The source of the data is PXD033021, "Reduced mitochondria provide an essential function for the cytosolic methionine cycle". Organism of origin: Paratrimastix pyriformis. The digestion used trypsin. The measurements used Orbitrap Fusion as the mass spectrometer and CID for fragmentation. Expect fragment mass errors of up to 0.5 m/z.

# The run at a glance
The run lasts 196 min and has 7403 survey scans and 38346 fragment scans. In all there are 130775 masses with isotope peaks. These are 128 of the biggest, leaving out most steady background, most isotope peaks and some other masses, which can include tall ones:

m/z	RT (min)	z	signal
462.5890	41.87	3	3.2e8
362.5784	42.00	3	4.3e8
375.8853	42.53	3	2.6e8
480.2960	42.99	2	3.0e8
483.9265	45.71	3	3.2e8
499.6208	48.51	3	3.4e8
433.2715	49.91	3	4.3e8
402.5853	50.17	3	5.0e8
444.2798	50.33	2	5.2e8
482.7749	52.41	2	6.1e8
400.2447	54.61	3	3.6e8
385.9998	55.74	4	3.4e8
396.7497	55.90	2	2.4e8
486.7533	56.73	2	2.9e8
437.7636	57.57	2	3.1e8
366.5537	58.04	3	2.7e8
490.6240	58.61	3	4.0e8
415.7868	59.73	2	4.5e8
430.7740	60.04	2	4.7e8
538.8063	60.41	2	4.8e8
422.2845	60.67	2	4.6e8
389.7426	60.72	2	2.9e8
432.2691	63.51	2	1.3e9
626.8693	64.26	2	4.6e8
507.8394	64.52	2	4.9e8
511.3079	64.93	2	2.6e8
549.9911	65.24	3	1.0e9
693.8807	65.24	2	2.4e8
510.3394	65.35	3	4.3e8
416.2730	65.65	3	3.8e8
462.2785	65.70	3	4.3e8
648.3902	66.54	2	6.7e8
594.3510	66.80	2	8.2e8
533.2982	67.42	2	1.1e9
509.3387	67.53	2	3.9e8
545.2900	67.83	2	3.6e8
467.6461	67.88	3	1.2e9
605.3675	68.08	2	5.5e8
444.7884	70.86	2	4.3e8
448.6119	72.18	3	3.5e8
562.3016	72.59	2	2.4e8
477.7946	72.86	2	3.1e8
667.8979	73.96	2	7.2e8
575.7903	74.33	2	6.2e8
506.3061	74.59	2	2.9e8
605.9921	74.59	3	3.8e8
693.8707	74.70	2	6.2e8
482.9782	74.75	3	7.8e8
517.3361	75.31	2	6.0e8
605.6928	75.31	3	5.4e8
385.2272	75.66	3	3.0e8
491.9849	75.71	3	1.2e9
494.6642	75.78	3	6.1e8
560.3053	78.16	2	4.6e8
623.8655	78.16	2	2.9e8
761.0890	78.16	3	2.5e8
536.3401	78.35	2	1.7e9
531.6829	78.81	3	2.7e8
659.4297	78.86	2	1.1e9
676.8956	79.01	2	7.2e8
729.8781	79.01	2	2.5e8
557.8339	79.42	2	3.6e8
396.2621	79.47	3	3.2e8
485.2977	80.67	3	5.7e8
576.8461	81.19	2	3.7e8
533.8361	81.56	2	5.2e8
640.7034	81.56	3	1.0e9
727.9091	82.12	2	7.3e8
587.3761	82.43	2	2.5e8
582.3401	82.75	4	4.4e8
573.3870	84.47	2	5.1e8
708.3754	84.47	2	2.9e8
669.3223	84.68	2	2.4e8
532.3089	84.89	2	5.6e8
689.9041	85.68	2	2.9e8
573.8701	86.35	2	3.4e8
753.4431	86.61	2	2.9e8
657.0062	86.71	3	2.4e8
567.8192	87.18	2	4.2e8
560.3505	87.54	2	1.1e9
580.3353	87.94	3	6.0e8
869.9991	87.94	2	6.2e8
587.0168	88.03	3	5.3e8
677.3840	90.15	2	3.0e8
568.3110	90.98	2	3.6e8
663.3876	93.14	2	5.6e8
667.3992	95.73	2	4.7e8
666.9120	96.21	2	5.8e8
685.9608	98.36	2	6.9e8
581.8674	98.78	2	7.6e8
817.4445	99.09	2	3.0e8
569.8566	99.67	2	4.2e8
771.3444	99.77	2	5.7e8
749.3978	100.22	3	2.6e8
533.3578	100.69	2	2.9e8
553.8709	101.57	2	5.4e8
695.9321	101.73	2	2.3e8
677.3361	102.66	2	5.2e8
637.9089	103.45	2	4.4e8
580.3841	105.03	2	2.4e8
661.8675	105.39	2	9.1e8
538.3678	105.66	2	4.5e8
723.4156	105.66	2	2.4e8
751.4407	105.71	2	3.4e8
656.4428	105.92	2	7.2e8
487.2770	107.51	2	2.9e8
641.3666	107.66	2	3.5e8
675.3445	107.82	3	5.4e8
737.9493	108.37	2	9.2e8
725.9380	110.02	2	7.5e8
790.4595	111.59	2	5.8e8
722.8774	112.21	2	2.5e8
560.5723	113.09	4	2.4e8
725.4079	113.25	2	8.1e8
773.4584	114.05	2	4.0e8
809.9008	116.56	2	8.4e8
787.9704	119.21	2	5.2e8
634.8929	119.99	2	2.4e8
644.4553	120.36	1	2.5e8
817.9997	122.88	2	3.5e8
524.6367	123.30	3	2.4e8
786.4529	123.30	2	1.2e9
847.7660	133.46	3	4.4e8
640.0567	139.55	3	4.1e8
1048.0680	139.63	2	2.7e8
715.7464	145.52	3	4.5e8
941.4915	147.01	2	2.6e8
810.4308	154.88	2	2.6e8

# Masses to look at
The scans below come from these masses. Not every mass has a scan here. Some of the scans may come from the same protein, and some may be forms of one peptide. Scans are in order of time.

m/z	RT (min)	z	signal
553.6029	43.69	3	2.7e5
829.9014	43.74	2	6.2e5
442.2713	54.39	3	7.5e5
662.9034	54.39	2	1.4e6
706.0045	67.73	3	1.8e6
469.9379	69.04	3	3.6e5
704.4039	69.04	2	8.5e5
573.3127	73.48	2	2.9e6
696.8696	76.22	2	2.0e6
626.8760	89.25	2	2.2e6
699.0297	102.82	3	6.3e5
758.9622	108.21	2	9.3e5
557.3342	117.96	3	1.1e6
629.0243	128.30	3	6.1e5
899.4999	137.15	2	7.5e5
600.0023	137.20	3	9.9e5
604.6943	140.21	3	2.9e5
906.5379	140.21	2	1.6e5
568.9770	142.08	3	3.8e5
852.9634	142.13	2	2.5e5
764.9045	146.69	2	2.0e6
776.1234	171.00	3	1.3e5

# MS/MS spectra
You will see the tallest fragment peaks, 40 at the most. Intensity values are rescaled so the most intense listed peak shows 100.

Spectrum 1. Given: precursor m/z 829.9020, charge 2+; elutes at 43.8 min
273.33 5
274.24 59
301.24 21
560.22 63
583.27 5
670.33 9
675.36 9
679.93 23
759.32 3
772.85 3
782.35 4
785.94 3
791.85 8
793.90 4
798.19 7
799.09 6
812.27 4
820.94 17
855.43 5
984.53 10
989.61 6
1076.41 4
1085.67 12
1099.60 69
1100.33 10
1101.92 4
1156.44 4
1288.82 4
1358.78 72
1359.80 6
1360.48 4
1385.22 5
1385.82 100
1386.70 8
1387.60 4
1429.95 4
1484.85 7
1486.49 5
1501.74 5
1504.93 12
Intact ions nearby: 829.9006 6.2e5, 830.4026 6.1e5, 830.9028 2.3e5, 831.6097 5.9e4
Putative peptide: [TMT6plex]-APGGASGGAEDGGGDVR - almost certain, 99%
From: Uncharacterized protein (PAPYR_2668, A0ABQ8UU16)
Peak assignments: 273.33 is a1, 274.24 is y2, 301.24 is b1, 560.22 is y6, 583.27 is b5, 670.33 is b6, 675.36 is y7, 679.93 is y16 2+, 820.94 is parent-H2O 2+, 855.43 is b9, 984.53 is b10, 989.61 is y11, 1076.41 is y12, 1099.60 is b11, 1156.44 is b12, 1358.78 is y16, 1359.80 is y16 M+1, 1385.82 is b15, 1386.70 is b15 M+1, 1484.85 is b16

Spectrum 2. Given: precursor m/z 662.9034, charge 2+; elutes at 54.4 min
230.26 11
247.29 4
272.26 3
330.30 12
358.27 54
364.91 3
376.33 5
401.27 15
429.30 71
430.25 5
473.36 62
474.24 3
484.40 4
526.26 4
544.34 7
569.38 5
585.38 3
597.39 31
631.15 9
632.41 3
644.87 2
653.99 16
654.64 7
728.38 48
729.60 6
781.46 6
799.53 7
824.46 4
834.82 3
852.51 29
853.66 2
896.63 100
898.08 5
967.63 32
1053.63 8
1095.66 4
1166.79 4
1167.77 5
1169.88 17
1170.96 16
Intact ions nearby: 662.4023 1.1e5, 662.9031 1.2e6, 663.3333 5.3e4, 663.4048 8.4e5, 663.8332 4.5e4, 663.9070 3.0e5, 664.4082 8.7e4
Putative peptide: [TMT6plex]-QAPAPSAPK[TMT6plex] - almost certain, 99%
From: Uncharacterized protein (PAPYR_2668, A0ABQ8UU16)
Peak assignments: 330.30 is a1, 358.27 is b1, 364.91 is y5 2+, 376.33 is y1, 401.27 is a2, 429.30 is b2, 430.25 is b2 M+1, 473.36 is y2, 474.24 is y2 M+1, 484.40 is y8 2+, 526.26 is b3, 544.34 is y3, 569.38 is a4, 597.39 is b4, 653.99 is parent-H2O 2+, 728.38 is y5, 799.53 is y6, 824.46 is a7, 852.51 is b7, 853.66 is b7 M+1, 896.63 is y7, 967.63 is y8

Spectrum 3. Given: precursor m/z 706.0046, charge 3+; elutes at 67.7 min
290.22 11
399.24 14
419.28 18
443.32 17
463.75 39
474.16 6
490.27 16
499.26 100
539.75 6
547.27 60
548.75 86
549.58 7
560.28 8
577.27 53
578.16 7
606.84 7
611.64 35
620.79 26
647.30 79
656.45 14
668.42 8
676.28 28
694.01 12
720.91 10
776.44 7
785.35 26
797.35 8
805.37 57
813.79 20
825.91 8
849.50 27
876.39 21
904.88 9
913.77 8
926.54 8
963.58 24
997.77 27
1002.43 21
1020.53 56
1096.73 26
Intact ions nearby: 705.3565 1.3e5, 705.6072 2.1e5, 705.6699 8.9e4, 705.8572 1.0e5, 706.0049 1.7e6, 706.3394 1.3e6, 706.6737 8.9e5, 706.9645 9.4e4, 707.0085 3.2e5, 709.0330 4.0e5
Putative peptide: [TMT6plex]-AAAPAGEEAVGSAEEGAEDR - almost certain, 99%
From: Uncharacterized protein (PAPYR_2668, A0ABQ8UU16)
Peak assignments: 290.22 is y2, 399.24 is b7 2+, 419.28 is y3, 443.32 is b3, 490.27 is y4, 539.75 is b10-H2O 2+, 547.27 is y5, 548.75 is b10 2+, 560.28 is y11 2+, 577.27 is b11 2+, 620.79 is b12 2+, 647.30 is b13-H2O 2+, 656.45 is b13 2+, 668.42 is b6, 676.28 is y6, 720.91 is b14 2+, 776.44 is b15-H2O 2+, 785.35 is b15 2+, 797.35 is b7, 805.37 is y7, 813.79 is b16 2+, 849.50 is b17 2+, 876.39 is y8, 926.54 is b8, 963.58 is y9, 1002.43 is y10-H2O, 1020.53 is y10, 1096.73 is b10

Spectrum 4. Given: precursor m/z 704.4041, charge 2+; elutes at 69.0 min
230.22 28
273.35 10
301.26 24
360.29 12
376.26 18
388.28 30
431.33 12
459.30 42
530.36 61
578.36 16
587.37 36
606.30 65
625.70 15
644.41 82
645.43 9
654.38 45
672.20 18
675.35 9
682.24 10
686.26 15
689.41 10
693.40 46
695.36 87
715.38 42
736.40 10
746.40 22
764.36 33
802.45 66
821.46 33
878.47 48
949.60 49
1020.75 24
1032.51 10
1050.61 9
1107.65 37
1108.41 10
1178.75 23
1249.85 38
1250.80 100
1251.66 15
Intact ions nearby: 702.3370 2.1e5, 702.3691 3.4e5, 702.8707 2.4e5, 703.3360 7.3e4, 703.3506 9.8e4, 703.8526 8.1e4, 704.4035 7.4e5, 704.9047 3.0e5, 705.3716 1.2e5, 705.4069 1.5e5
Putative peptide: [TMT6plex]-ASAFSAGGPGK[TMT6plex] - almost certain, 99%
From: Processing peptidase alpha subunit (PAPYR_7885, A0ABQ8UBV4)
Peak assignments: 273.35 is a1, 301.26 is b1, 360.29 is a2, 376.26 is y1, 388.28 is b2, 431.33 is a3, 459.30 is b3, 530.36 is y3, 578.36 is a4, 587.37 is y4, 606.30 is b4, 644.41 is y5, 645.43 is y5 M+1, 675.35 is b5-H2O, 693.40 is b5, 695.36 is parent-H2O 2+, 715.38 is y6, 736.40 is a6, 746.40 is b6-H2O, 764.36 is b6, 802.45 is y7, 821.46 is b7, 878.47 is b8, 949.60 is y8, 1020.75 is y9, 1032.51 is b10, 1107.65 is y10

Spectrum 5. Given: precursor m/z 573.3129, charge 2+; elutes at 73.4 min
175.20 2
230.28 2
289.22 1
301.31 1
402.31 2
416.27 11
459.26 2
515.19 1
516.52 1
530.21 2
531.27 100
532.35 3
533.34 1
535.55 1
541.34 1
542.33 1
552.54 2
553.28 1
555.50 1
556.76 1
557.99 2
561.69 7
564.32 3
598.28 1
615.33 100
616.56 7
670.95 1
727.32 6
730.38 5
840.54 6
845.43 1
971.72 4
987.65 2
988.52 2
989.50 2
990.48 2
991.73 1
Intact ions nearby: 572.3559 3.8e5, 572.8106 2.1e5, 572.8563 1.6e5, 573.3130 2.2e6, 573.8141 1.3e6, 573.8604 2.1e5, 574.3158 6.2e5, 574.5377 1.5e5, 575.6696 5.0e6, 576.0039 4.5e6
Putative peptide: [TMT6plex]-ADDPVLMR - almost certain, 99%
From: Oxysterol-binding protein 9 (PAPYR_4376, A0ABQ8USB9)
Peak assignments: 416.27 is b2, 531.27 is b3, 532.35 is b3 M+1, 564.32 is parent-H2O 2+, 615.33 is y5, 727.32 is b5, 730.38 is y6, 840.54 is b6, 971.72 is b7

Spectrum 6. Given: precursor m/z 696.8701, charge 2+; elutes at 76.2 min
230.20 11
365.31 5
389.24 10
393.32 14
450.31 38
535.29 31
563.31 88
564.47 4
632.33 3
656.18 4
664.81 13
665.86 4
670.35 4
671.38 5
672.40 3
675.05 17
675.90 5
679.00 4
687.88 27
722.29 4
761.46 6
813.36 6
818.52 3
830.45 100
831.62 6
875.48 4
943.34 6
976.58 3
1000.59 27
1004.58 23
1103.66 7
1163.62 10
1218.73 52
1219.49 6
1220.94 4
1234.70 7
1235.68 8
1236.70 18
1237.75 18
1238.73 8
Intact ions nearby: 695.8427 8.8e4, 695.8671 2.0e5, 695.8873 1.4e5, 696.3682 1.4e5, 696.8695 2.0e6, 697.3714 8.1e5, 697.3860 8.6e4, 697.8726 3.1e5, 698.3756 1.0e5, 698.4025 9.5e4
Putative peptide: [TMT6plex]-YGIPTGGEVDR - almost certain, 99%
From: Tubulin-tyrosine ligase family protein (PAPYR_2372, A0ABQ8UQ97)
Peak assignments: 365.31 is a1, 389.24 is y3, 393.32 is b1, 450.31 is b2, 535.29 is a3, 563.31 is b3, 564.47 is b3 M+1, 632.33 is y6, 687.88 is parent-H2O 2+, 761.46 is b5, 813.36 is y8-NH3, 818.52 is b6, 830.45 is y8, 831.62 is y8 M+1, 875.48 is b7, 976.58 is a8, 1000.59 is y10, 1004.58 is b8, 1103.66 is b9, 1218.73 is b10

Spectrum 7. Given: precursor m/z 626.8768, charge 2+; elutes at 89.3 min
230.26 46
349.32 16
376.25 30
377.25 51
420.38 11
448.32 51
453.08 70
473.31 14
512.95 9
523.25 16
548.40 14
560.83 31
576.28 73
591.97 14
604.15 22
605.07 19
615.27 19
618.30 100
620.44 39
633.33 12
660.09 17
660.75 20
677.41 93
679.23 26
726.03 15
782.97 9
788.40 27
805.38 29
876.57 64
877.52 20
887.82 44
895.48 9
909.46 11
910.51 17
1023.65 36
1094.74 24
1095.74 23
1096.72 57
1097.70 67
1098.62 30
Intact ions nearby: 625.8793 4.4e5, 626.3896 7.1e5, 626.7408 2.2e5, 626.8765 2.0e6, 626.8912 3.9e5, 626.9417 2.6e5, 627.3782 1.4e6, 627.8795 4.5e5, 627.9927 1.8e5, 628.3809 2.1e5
Putative peptide: [TMT6plex]-FAQGPFK[TMT6plex] - almost certain, 99%
From: glycerol kinase (PAPYR_1216, A0ABQ8UWV7)
Peak assignments: 349.32 is a1, 376.25 is y1, 377.25 is b1, 420.38 is a2, 448.32 is b2, 523.25 is y2, 548.40 is a3, 576.28 is b3, 615.27 is b4-H2O, 618.30 is parent-H2O 2+, 620.44 is y3, 633.33 is b4, 677.41 is y4, 788.40 is y5-NH3, 805.38 is y5, 876.57 is y6, 877.52 is b6

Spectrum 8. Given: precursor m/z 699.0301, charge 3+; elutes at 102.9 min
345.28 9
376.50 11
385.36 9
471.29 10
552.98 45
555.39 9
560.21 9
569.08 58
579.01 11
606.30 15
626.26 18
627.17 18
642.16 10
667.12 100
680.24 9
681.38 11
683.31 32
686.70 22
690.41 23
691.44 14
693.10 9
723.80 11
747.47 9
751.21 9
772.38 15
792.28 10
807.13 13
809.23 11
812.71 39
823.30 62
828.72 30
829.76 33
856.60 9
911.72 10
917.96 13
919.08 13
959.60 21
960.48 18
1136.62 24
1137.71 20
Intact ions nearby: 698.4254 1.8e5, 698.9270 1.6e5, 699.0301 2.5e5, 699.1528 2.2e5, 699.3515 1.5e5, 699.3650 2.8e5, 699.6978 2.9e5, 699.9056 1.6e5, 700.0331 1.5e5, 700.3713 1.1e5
Putative peptide: [TMT6plex]-DPIAWFPQC[Carbamidomethyl]HTQPIR - highly likely, 95%
From: Uncharacterized protein (PAPYR_1689, A0ABQ8US82)
Peak assignments: 345.28 is b1, 376.50 is y6 2+, 385.36 is y3, 555.39 is b3, 569.08 is y9 2+, 626.26 is b4, 693.10 is parent-H2O 3+, 792.28 is b11 2+, 812.71 is b5, 959.60 is b6, 1136.62 is y9, 1137.71 is y9 M+1

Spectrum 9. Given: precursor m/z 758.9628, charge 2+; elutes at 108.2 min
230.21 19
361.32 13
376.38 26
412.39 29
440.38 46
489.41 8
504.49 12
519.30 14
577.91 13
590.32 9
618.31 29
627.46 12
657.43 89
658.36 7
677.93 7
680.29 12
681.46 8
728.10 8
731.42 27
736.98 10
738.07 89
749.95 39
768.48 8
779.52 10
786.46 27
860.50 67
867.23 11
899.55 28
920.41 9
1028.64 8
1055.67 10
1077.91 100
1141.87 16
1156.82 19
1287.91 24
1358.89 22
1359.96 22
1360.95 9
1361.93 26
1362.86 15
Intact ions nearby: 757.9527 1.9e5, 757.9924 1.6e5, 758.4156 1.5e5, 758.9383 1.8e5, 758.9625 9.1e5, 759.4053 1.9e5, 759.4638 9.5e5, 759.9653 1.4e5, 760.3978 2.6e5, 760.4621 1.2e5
Putative peptide: [TMT6plex]-MTGVLEPALK[TMT6plex] - almost certain, 99%
From: Calcium/proton exchanger (PAPYR_4521, A0ABQ8UKY3)
Peak assignments: 361.32 is b1, 376.38 is y1, 489.41 is y2, 519.30 is b3, 590.32 is a4, 618.31 is b4, 657.43 is y4, 658.36 is y4 M+1, 731.42 is b5, 749.95 is parent-H2O 2+, 768.48 is y5-H2O, 786.46 is y5, 860.50 is b6, 899.55 is y6, 1028.64 is b8, 1055.67 is y8, 1141.87 is b9, 1156.82 is y9

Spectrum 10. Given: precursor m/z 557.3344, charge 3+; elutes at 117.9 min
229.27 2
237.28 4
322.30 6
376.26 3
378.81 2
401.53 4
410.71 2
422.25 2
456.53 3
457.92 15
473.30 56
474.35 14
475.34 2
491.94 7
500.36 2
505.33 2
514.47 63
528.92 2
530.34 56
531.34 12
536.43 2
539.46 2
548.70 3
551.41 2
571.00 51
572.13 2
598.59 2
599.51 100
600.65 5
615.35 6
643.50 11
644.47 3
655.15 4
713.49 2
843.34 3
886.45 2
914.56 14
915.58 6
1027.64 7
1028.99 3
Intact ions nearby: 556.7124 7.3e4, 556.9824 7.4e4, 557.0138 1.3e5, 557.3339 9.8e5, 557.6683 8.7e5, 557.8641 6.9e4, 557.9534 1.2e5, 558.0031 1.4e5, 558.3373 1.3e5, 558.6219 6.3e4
Putative peptide: [TMT6plex]-GEGALWALELLLR - about even, 60%
From: Separase (PAPYR_9945, A0ABQ8UCN3), if the peptide is right
Peak assignments: 322.30 is y5 2+, 457.92 is b7 2+, 473.30 is b3, 474.35 is b3 M+1, 505.33 is b8-H2O 2+, 514.47 is y4, 551.41 is parent-H2O 3+, 599.51 is y10 2+, 643.50 is y5, 644.47 is y5 M+1, 914.56 is b7, 915.58 is b7 M+1, 1027.64 is b8

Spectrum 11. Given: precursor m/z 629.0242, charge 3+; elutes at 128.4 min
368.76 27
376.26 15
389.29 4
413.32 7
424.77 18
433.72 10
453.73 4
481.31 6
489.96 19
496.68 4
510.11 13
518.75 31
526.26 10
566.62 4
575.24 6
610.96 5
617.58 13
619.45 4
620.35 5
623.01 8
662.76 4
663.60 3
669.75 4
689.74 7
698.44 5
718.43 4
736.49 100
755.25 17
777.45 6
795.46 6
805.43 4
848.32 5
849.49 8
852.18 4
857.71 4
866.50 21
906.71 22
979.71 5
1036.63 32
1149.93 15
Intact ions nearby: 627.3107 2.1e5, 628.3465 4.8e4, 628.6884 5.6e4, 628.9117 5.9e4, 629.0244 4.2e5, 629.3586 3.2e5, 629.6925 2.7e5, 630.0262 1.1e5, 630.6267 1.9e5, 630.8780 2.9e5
Putative peptide: [TMT6plex]-MFEGTALGLPLLHTR - almost certain, 99%
From: Processing peptidase alpha subunit (PAPYR_7885, A0ABQ8UBV4)
Peak assignments: 368.76 is y6 2+, 413.32 is y3, 433.72 is b6 2+, 481.31 is b7-H2O 2+, 510.11 is b8-H2O 2+ or y9 2+, 518.75 is b8 2+, 526.26 is y4, 619.45 is b3-H2O, 623.01 is parent-H2O 3+, 689.74 is y13 2+, 718.43 is y6-H2O, 736.49 is y6, 777.45 is b5-H2O, 795.46 is b5, 805.43 is b13 2+, 866.50 is b6, 906.71 is y8, 979.71 is b7, 1036.63 is b8

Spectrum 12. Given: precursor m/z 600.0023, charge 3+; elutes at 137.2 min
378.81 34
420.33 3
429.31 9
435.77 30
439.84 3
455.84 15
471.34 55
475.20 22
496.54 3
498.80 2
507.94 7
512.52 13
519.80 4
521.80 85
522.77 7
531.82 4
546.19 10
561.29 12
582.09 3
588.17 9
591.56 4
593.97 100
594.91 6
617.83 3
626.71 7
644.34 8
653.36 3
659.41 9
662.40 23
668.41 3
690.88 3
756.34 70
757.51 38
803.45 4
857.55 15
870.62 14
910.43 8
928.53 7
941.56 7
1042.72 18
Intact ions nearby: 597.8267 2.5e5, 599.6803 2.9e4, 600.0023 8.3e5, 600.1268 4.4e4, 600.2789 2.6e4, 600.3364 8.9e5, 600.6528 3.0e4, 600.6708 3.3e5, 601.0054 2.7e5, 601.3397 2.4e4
Putative peptide: [TMT6plex]-DLDALLATPLAGQDR - almost certain, 99%
From: Processing peptidase alpha subunit (PAPYR_7885, A0ABQ8UBV4)
Peak assignments: 378.81 is y7 2+, 420.33 is y8-H2O 2+, 429.31 is y8 2+, 435.77 is b6 2+, 455.84 is y9-H2O 2+, 471.34 is b7 2+, 475.20 is y4, 512.52 is y10-H2O 2+, 546.19 is y5, 561.29 is b9-H2O 2+, 593.97 is parent-H2O 3+, 644.34 is b4, 659.41 is y6, 690.88 is b12 2+, 756.34 is y7, 803.45 is b14-H2O 2+, 857.55 is y8, 870.62 is b6, 928.53 is y9, 941.56 is b7, 1042.72 is b8

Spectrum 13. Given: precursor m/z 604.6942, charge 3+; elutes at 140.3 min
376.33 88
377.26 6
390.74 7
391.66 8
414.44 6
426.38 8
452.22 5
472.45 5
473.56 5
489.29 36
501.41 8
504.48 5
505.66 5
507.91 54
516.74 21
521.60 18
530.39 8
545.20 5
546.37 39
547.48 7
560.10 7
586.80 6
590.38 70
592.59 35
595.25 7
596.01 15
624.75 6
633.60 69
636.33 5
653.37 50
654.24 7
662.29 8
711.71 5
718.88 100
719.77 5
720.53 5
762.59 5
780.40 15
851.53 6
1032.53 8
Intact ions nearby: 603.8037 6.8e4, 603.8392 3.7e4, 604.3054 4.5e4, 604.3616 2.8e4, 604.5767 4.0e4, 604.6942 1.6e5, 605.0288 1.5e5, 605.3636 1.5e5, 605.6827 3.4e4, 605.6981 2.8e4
Putative peptide: [TMT6plex]-TGLPIASYFSGLK[TMT6plex] - almost certain, 99%
From: glycerol kinase (PAPYR_1216, A0ABQ8UWV7)
Peak assignments: 376.33 is y1, 377.26 is y1 M+1, 390.74 is y5 2+, 426.38 is b7-H2O 2+, 489.29 is y2, 501.41 is b3, 507.91 is b8-H2O 2+, 516.74 is b8 2+, 546.37 is y3, 547.48 is y3 M+1, 590.38 is b9 2+, 633.60 is y4, 653.37 is b11-H2O 2+, 718.88 is b12 2+, 780.40 is y5, 851.53 is b7-H2O, 1032.53 is b8

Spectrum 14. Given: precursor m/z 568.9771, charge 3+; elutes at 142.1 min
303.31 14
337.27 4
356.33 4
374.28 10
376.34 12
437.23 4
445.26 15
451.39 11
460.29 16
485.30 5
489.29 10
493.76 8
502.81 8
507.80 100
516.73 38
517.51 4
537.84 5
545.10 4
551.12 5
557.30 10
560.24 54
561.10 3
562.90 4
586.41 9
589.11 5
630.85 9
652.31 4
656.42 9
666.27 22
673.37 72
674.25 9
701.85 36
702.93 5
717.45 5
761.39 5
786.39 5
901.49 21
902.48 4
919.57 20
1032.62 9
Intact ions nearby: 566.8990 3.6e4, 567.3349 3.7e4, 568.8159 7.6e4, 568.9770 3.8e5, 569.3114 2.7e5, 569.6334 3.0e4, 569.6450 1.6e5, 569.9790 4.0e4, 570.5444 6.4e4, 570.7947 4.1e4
Putative peptide: [TMT6plex]-LSGVMDSILDAAQR - almost certain, 99%
From: Separase (PAPYR_9945, A0ABQ8UCN3)
Peak assignments: 303.31 is y2, 337.27 is y6 2+, 374.28 is y3, 437.23 is y8 2+, 445.26 is y4, 451.39 is b7-H2O 2+, 460.29 is b7 2+, 507.80 is b8-H2O 2+, 516.73 is b8 2+, 560.24 is y5 or y10 2+, 586.41 is b4, 630.85 is b10 2+, 656.42 is y6-NH3, 666.27 is b11 2+, 673.37 is y6, 674.25 is y6 M+1, 701.85 is b12 2+, 717.45 is b5, 786.39 is y7, 901.49 is b7-H2O, 902.48 is b7-H2O M+1, 919.57 is b7, 1032.62 is b8

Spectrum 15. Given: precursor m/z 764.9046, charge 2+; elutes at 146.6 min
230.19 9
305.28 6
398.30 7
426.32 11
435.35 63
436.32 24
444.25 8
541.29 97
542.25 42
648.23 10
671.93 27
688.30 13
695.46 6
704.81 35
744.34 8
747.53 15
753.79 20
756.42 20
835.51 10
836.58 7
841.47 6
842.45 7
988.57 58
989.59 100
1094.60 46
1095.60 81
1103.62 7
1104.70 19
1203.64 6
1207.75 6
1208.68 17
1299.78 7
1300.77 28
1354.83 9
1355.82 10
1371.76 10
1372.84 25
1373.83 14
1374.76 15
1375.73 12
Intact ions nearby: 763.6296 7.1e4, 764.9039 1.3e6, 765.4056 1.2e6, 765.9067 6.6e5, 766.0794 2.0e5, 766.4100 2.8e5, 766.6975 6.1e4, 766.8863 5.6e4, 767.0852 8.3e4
Putative peptide: [TMT6plex]-PVDFFSGDIFR - almost certain, 99%
From: Oxysterol-binding protein 9 (PAPYR_4376, A0ABQ8USB9)
Peak assignments: 305.28 is y2-NH3, 398.30 is a2, 426.32 is b2, 435.35 is y3, 436.32 is y3 M+1, 541.29 is b3, 542.25 is b3 M+1, 688.30 is b4, 835.51 is b5, 841.47 is y7, 988.57 is y8, 1094.60 is b8, 1103.62 is y9, 1207.75 is b9, 1354.83 is b10

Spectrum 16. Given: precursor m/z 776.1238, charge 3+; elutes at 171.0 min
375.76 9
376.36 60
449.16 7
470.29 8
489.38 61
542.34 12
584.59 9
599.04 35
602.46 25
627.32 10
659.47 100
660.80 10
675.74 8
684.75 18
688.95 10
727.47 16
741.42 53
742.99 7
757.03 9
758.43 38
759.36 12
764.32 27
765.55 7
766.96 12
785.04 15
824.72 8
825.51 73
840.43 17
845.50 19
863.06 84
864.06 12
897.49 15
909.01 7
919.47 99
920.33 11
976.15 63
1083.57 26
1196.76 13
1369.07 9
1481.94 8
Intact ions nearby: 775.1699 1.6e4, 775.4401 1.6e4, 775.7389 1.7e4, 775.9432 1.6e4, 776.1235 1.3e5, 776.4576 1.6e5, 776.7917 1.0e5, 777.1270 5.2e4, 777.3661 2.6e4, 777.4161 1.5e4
Putative peptide: [TMT6plex]-GQGPSALGWIGDLSVGLLK[TMT6plex] - almost certain, 99%
From: Separase (PAPYR_9945, A0ABQ8UCN3)
Peak assignments: 376.36 is y1, 449.16 is b8 2+, 489.38 is y2, 542.34 is b9 2+, 599.04 is b10 2+, 602.46 is y3, 627.32 is b11 2+, 659.47 is y4, 684.75 is b12 2+, 727.47 is b6, 741.42 is b13 2+, 758.43 is y5, 759.36 is y5 M+1, 785.04 is b14 2+, 825.51 is b15-H2O 2+, 840.43 is b7, 845.50 is y6, 863.06 is b16 2+, 897.49 is b8, 919.47 is b17 2+, 976.15 is b18 2+, 1083.57 is b9, 1196.76 is b10, 1481.94 is b13

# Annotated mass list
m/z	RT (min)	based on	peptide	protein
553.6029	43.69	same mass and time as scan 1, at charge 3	[TMT6plex]-APGGASGGAEDGGGDVR	Uncharacterized protein (A0ABQ8UU16)
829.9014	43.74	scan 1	[TMT6plex]-APGGASGGAEDGGGDVR	Uncharacterized protein (A0ABQ8UU16)
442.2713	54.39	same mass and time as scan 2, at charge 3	[TMT6plex]-QAPAPSAPK[TMT6plex]	Uncharacterized protein (A0ABQ8UU16)
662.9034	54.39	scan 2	[TMT6plex]-QAPAPSAPK[TMT6plex]	Uncharacterized protein (A0ABQ8UU16)
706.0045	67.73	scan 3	[TMT6plex]-AAAPAGEEAVGSAEEGAEDR	Uncharacterized protein (A0ABQ8UU16)
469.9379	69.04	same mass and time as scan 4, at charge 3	[TMT6plex]-ASAFSAGGPGK[TMT6plex]	Processing peptidase alpha subunit (A0ABQ8UBV4)
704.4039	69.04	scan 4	[TMT6plex]-ASAFSAGGPGK[TMT6plex]	Processing peptidase alpha subunit (A0ABQ8UBV4)
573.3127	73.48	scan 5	[TMT6plex]-ADDPVLMR	Oxysterol-binding protein 9 (A0ABQ8USB9)
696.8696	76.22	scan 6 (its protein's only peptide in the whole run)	[TMT6plex]-YGIPTGGEVDR	Tubulin-tyrosine ligase family protein (A0ABQ8UQ97) (rests on one peptide)
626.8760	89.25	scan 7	[TMT6plex]-FAQGPFK[TMT6plex]	glycerol kinase (A0ABQ8UWV7)
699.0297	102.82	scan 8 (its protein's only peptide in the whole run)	[TMT6plex]-DPIAWFPQC[Carbamidomethyl]HTQPIR	Uncharacterized protein (A0ABQ8US82) (rests on one peptide)
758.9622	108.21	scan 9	[TMT6plex]-MTGVLEPALK[TMT6plex]	Calcium/proton exchanger (A0ABQ8UKY3)
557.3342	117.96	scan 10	[TMT6plex]-GEGALWALELLLR (uncertain)	Separase (A0ABQ8UCN3), if the peptide is right
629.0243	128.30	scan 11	[TMT6plex]-MFEGTALGLPLLHTR	Processing peptidase alpha subunit (A0ABQ8UBV4)
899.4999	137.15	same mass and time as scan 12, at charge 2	[TMT6plex]-DLDALLATPLAGQDR	Processing peptidase alpha subunit (A0ABQ8UBV4)
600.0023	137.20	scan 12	[TMT6plex]-DLDALLATPLAGQDR	Processing peptidase alpha subunit (A0ABQ8UBV4)
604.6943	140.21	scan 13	[TMT6plex]-TGLPIASYFSGLK[TMT6plex]	glycerol kinase (A0ABQ8UWV7)
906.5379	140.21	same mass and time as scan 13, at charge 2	[TMT6plex]-TGLPIASYFSGLK[TMT6plex]	glycerol kinase (A0ABQ8UWV7)
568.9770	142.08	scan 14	[TMT6plex]-LSGVMDSILDAAQR	Separase (A0ABQ8UCN3)
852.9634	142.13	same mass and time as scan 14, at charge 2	[TMT6plex]-LSGVMDSILDAAQR	Separase (A0ABQ8UCN3)
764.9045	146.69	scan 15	[TMT6plex]-PVDFFSGDIFR	Oxysterol-binding protein 9 (A0ABQ8USB9)
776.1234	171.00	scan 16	[TMT6plex]-GQGPSALGWIGDLSVGLLK[TMT6plex]	Separase (A0ABQ8UCN3)

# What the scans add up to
- Scans 1, 2 and 3: 3 peptides of Uncharacterized protein (PAPYR_2668, A0ABQ8UU16). These scans cover residues 8-16, 86-105 and 336-352 of its 359 residues.
- Scans 4, 11 and 12: 3 peptides of Processing peptidase alpha subunit (PAPYR_7885, A0ABQ8UBV4). These scans cover residues 140-154, 167-181 and 292-302 of its 515 residues.
- Scans 5 and 15: 2 peptides of Oxysterol-binding protein 9 (PAPYR_4376, A0ABQ8USB9). These scans cover residues 105-112 and 338-348 of its 504 residues.
- Scans 7 and 13: 2 peptides of glycerol kinase (PAPYR_1216, A0ABQ8UWV7). These scans cover residues 129-141 and 231-237 of its 527 residues.
- Scans 14 and 16: 2 peptides of Separase (PAPYR_9945, A0ABQ8UCN3). These scans cover residues 107-120 and 2373-2391 of its 4186 residues. Scan 10 may belong here too.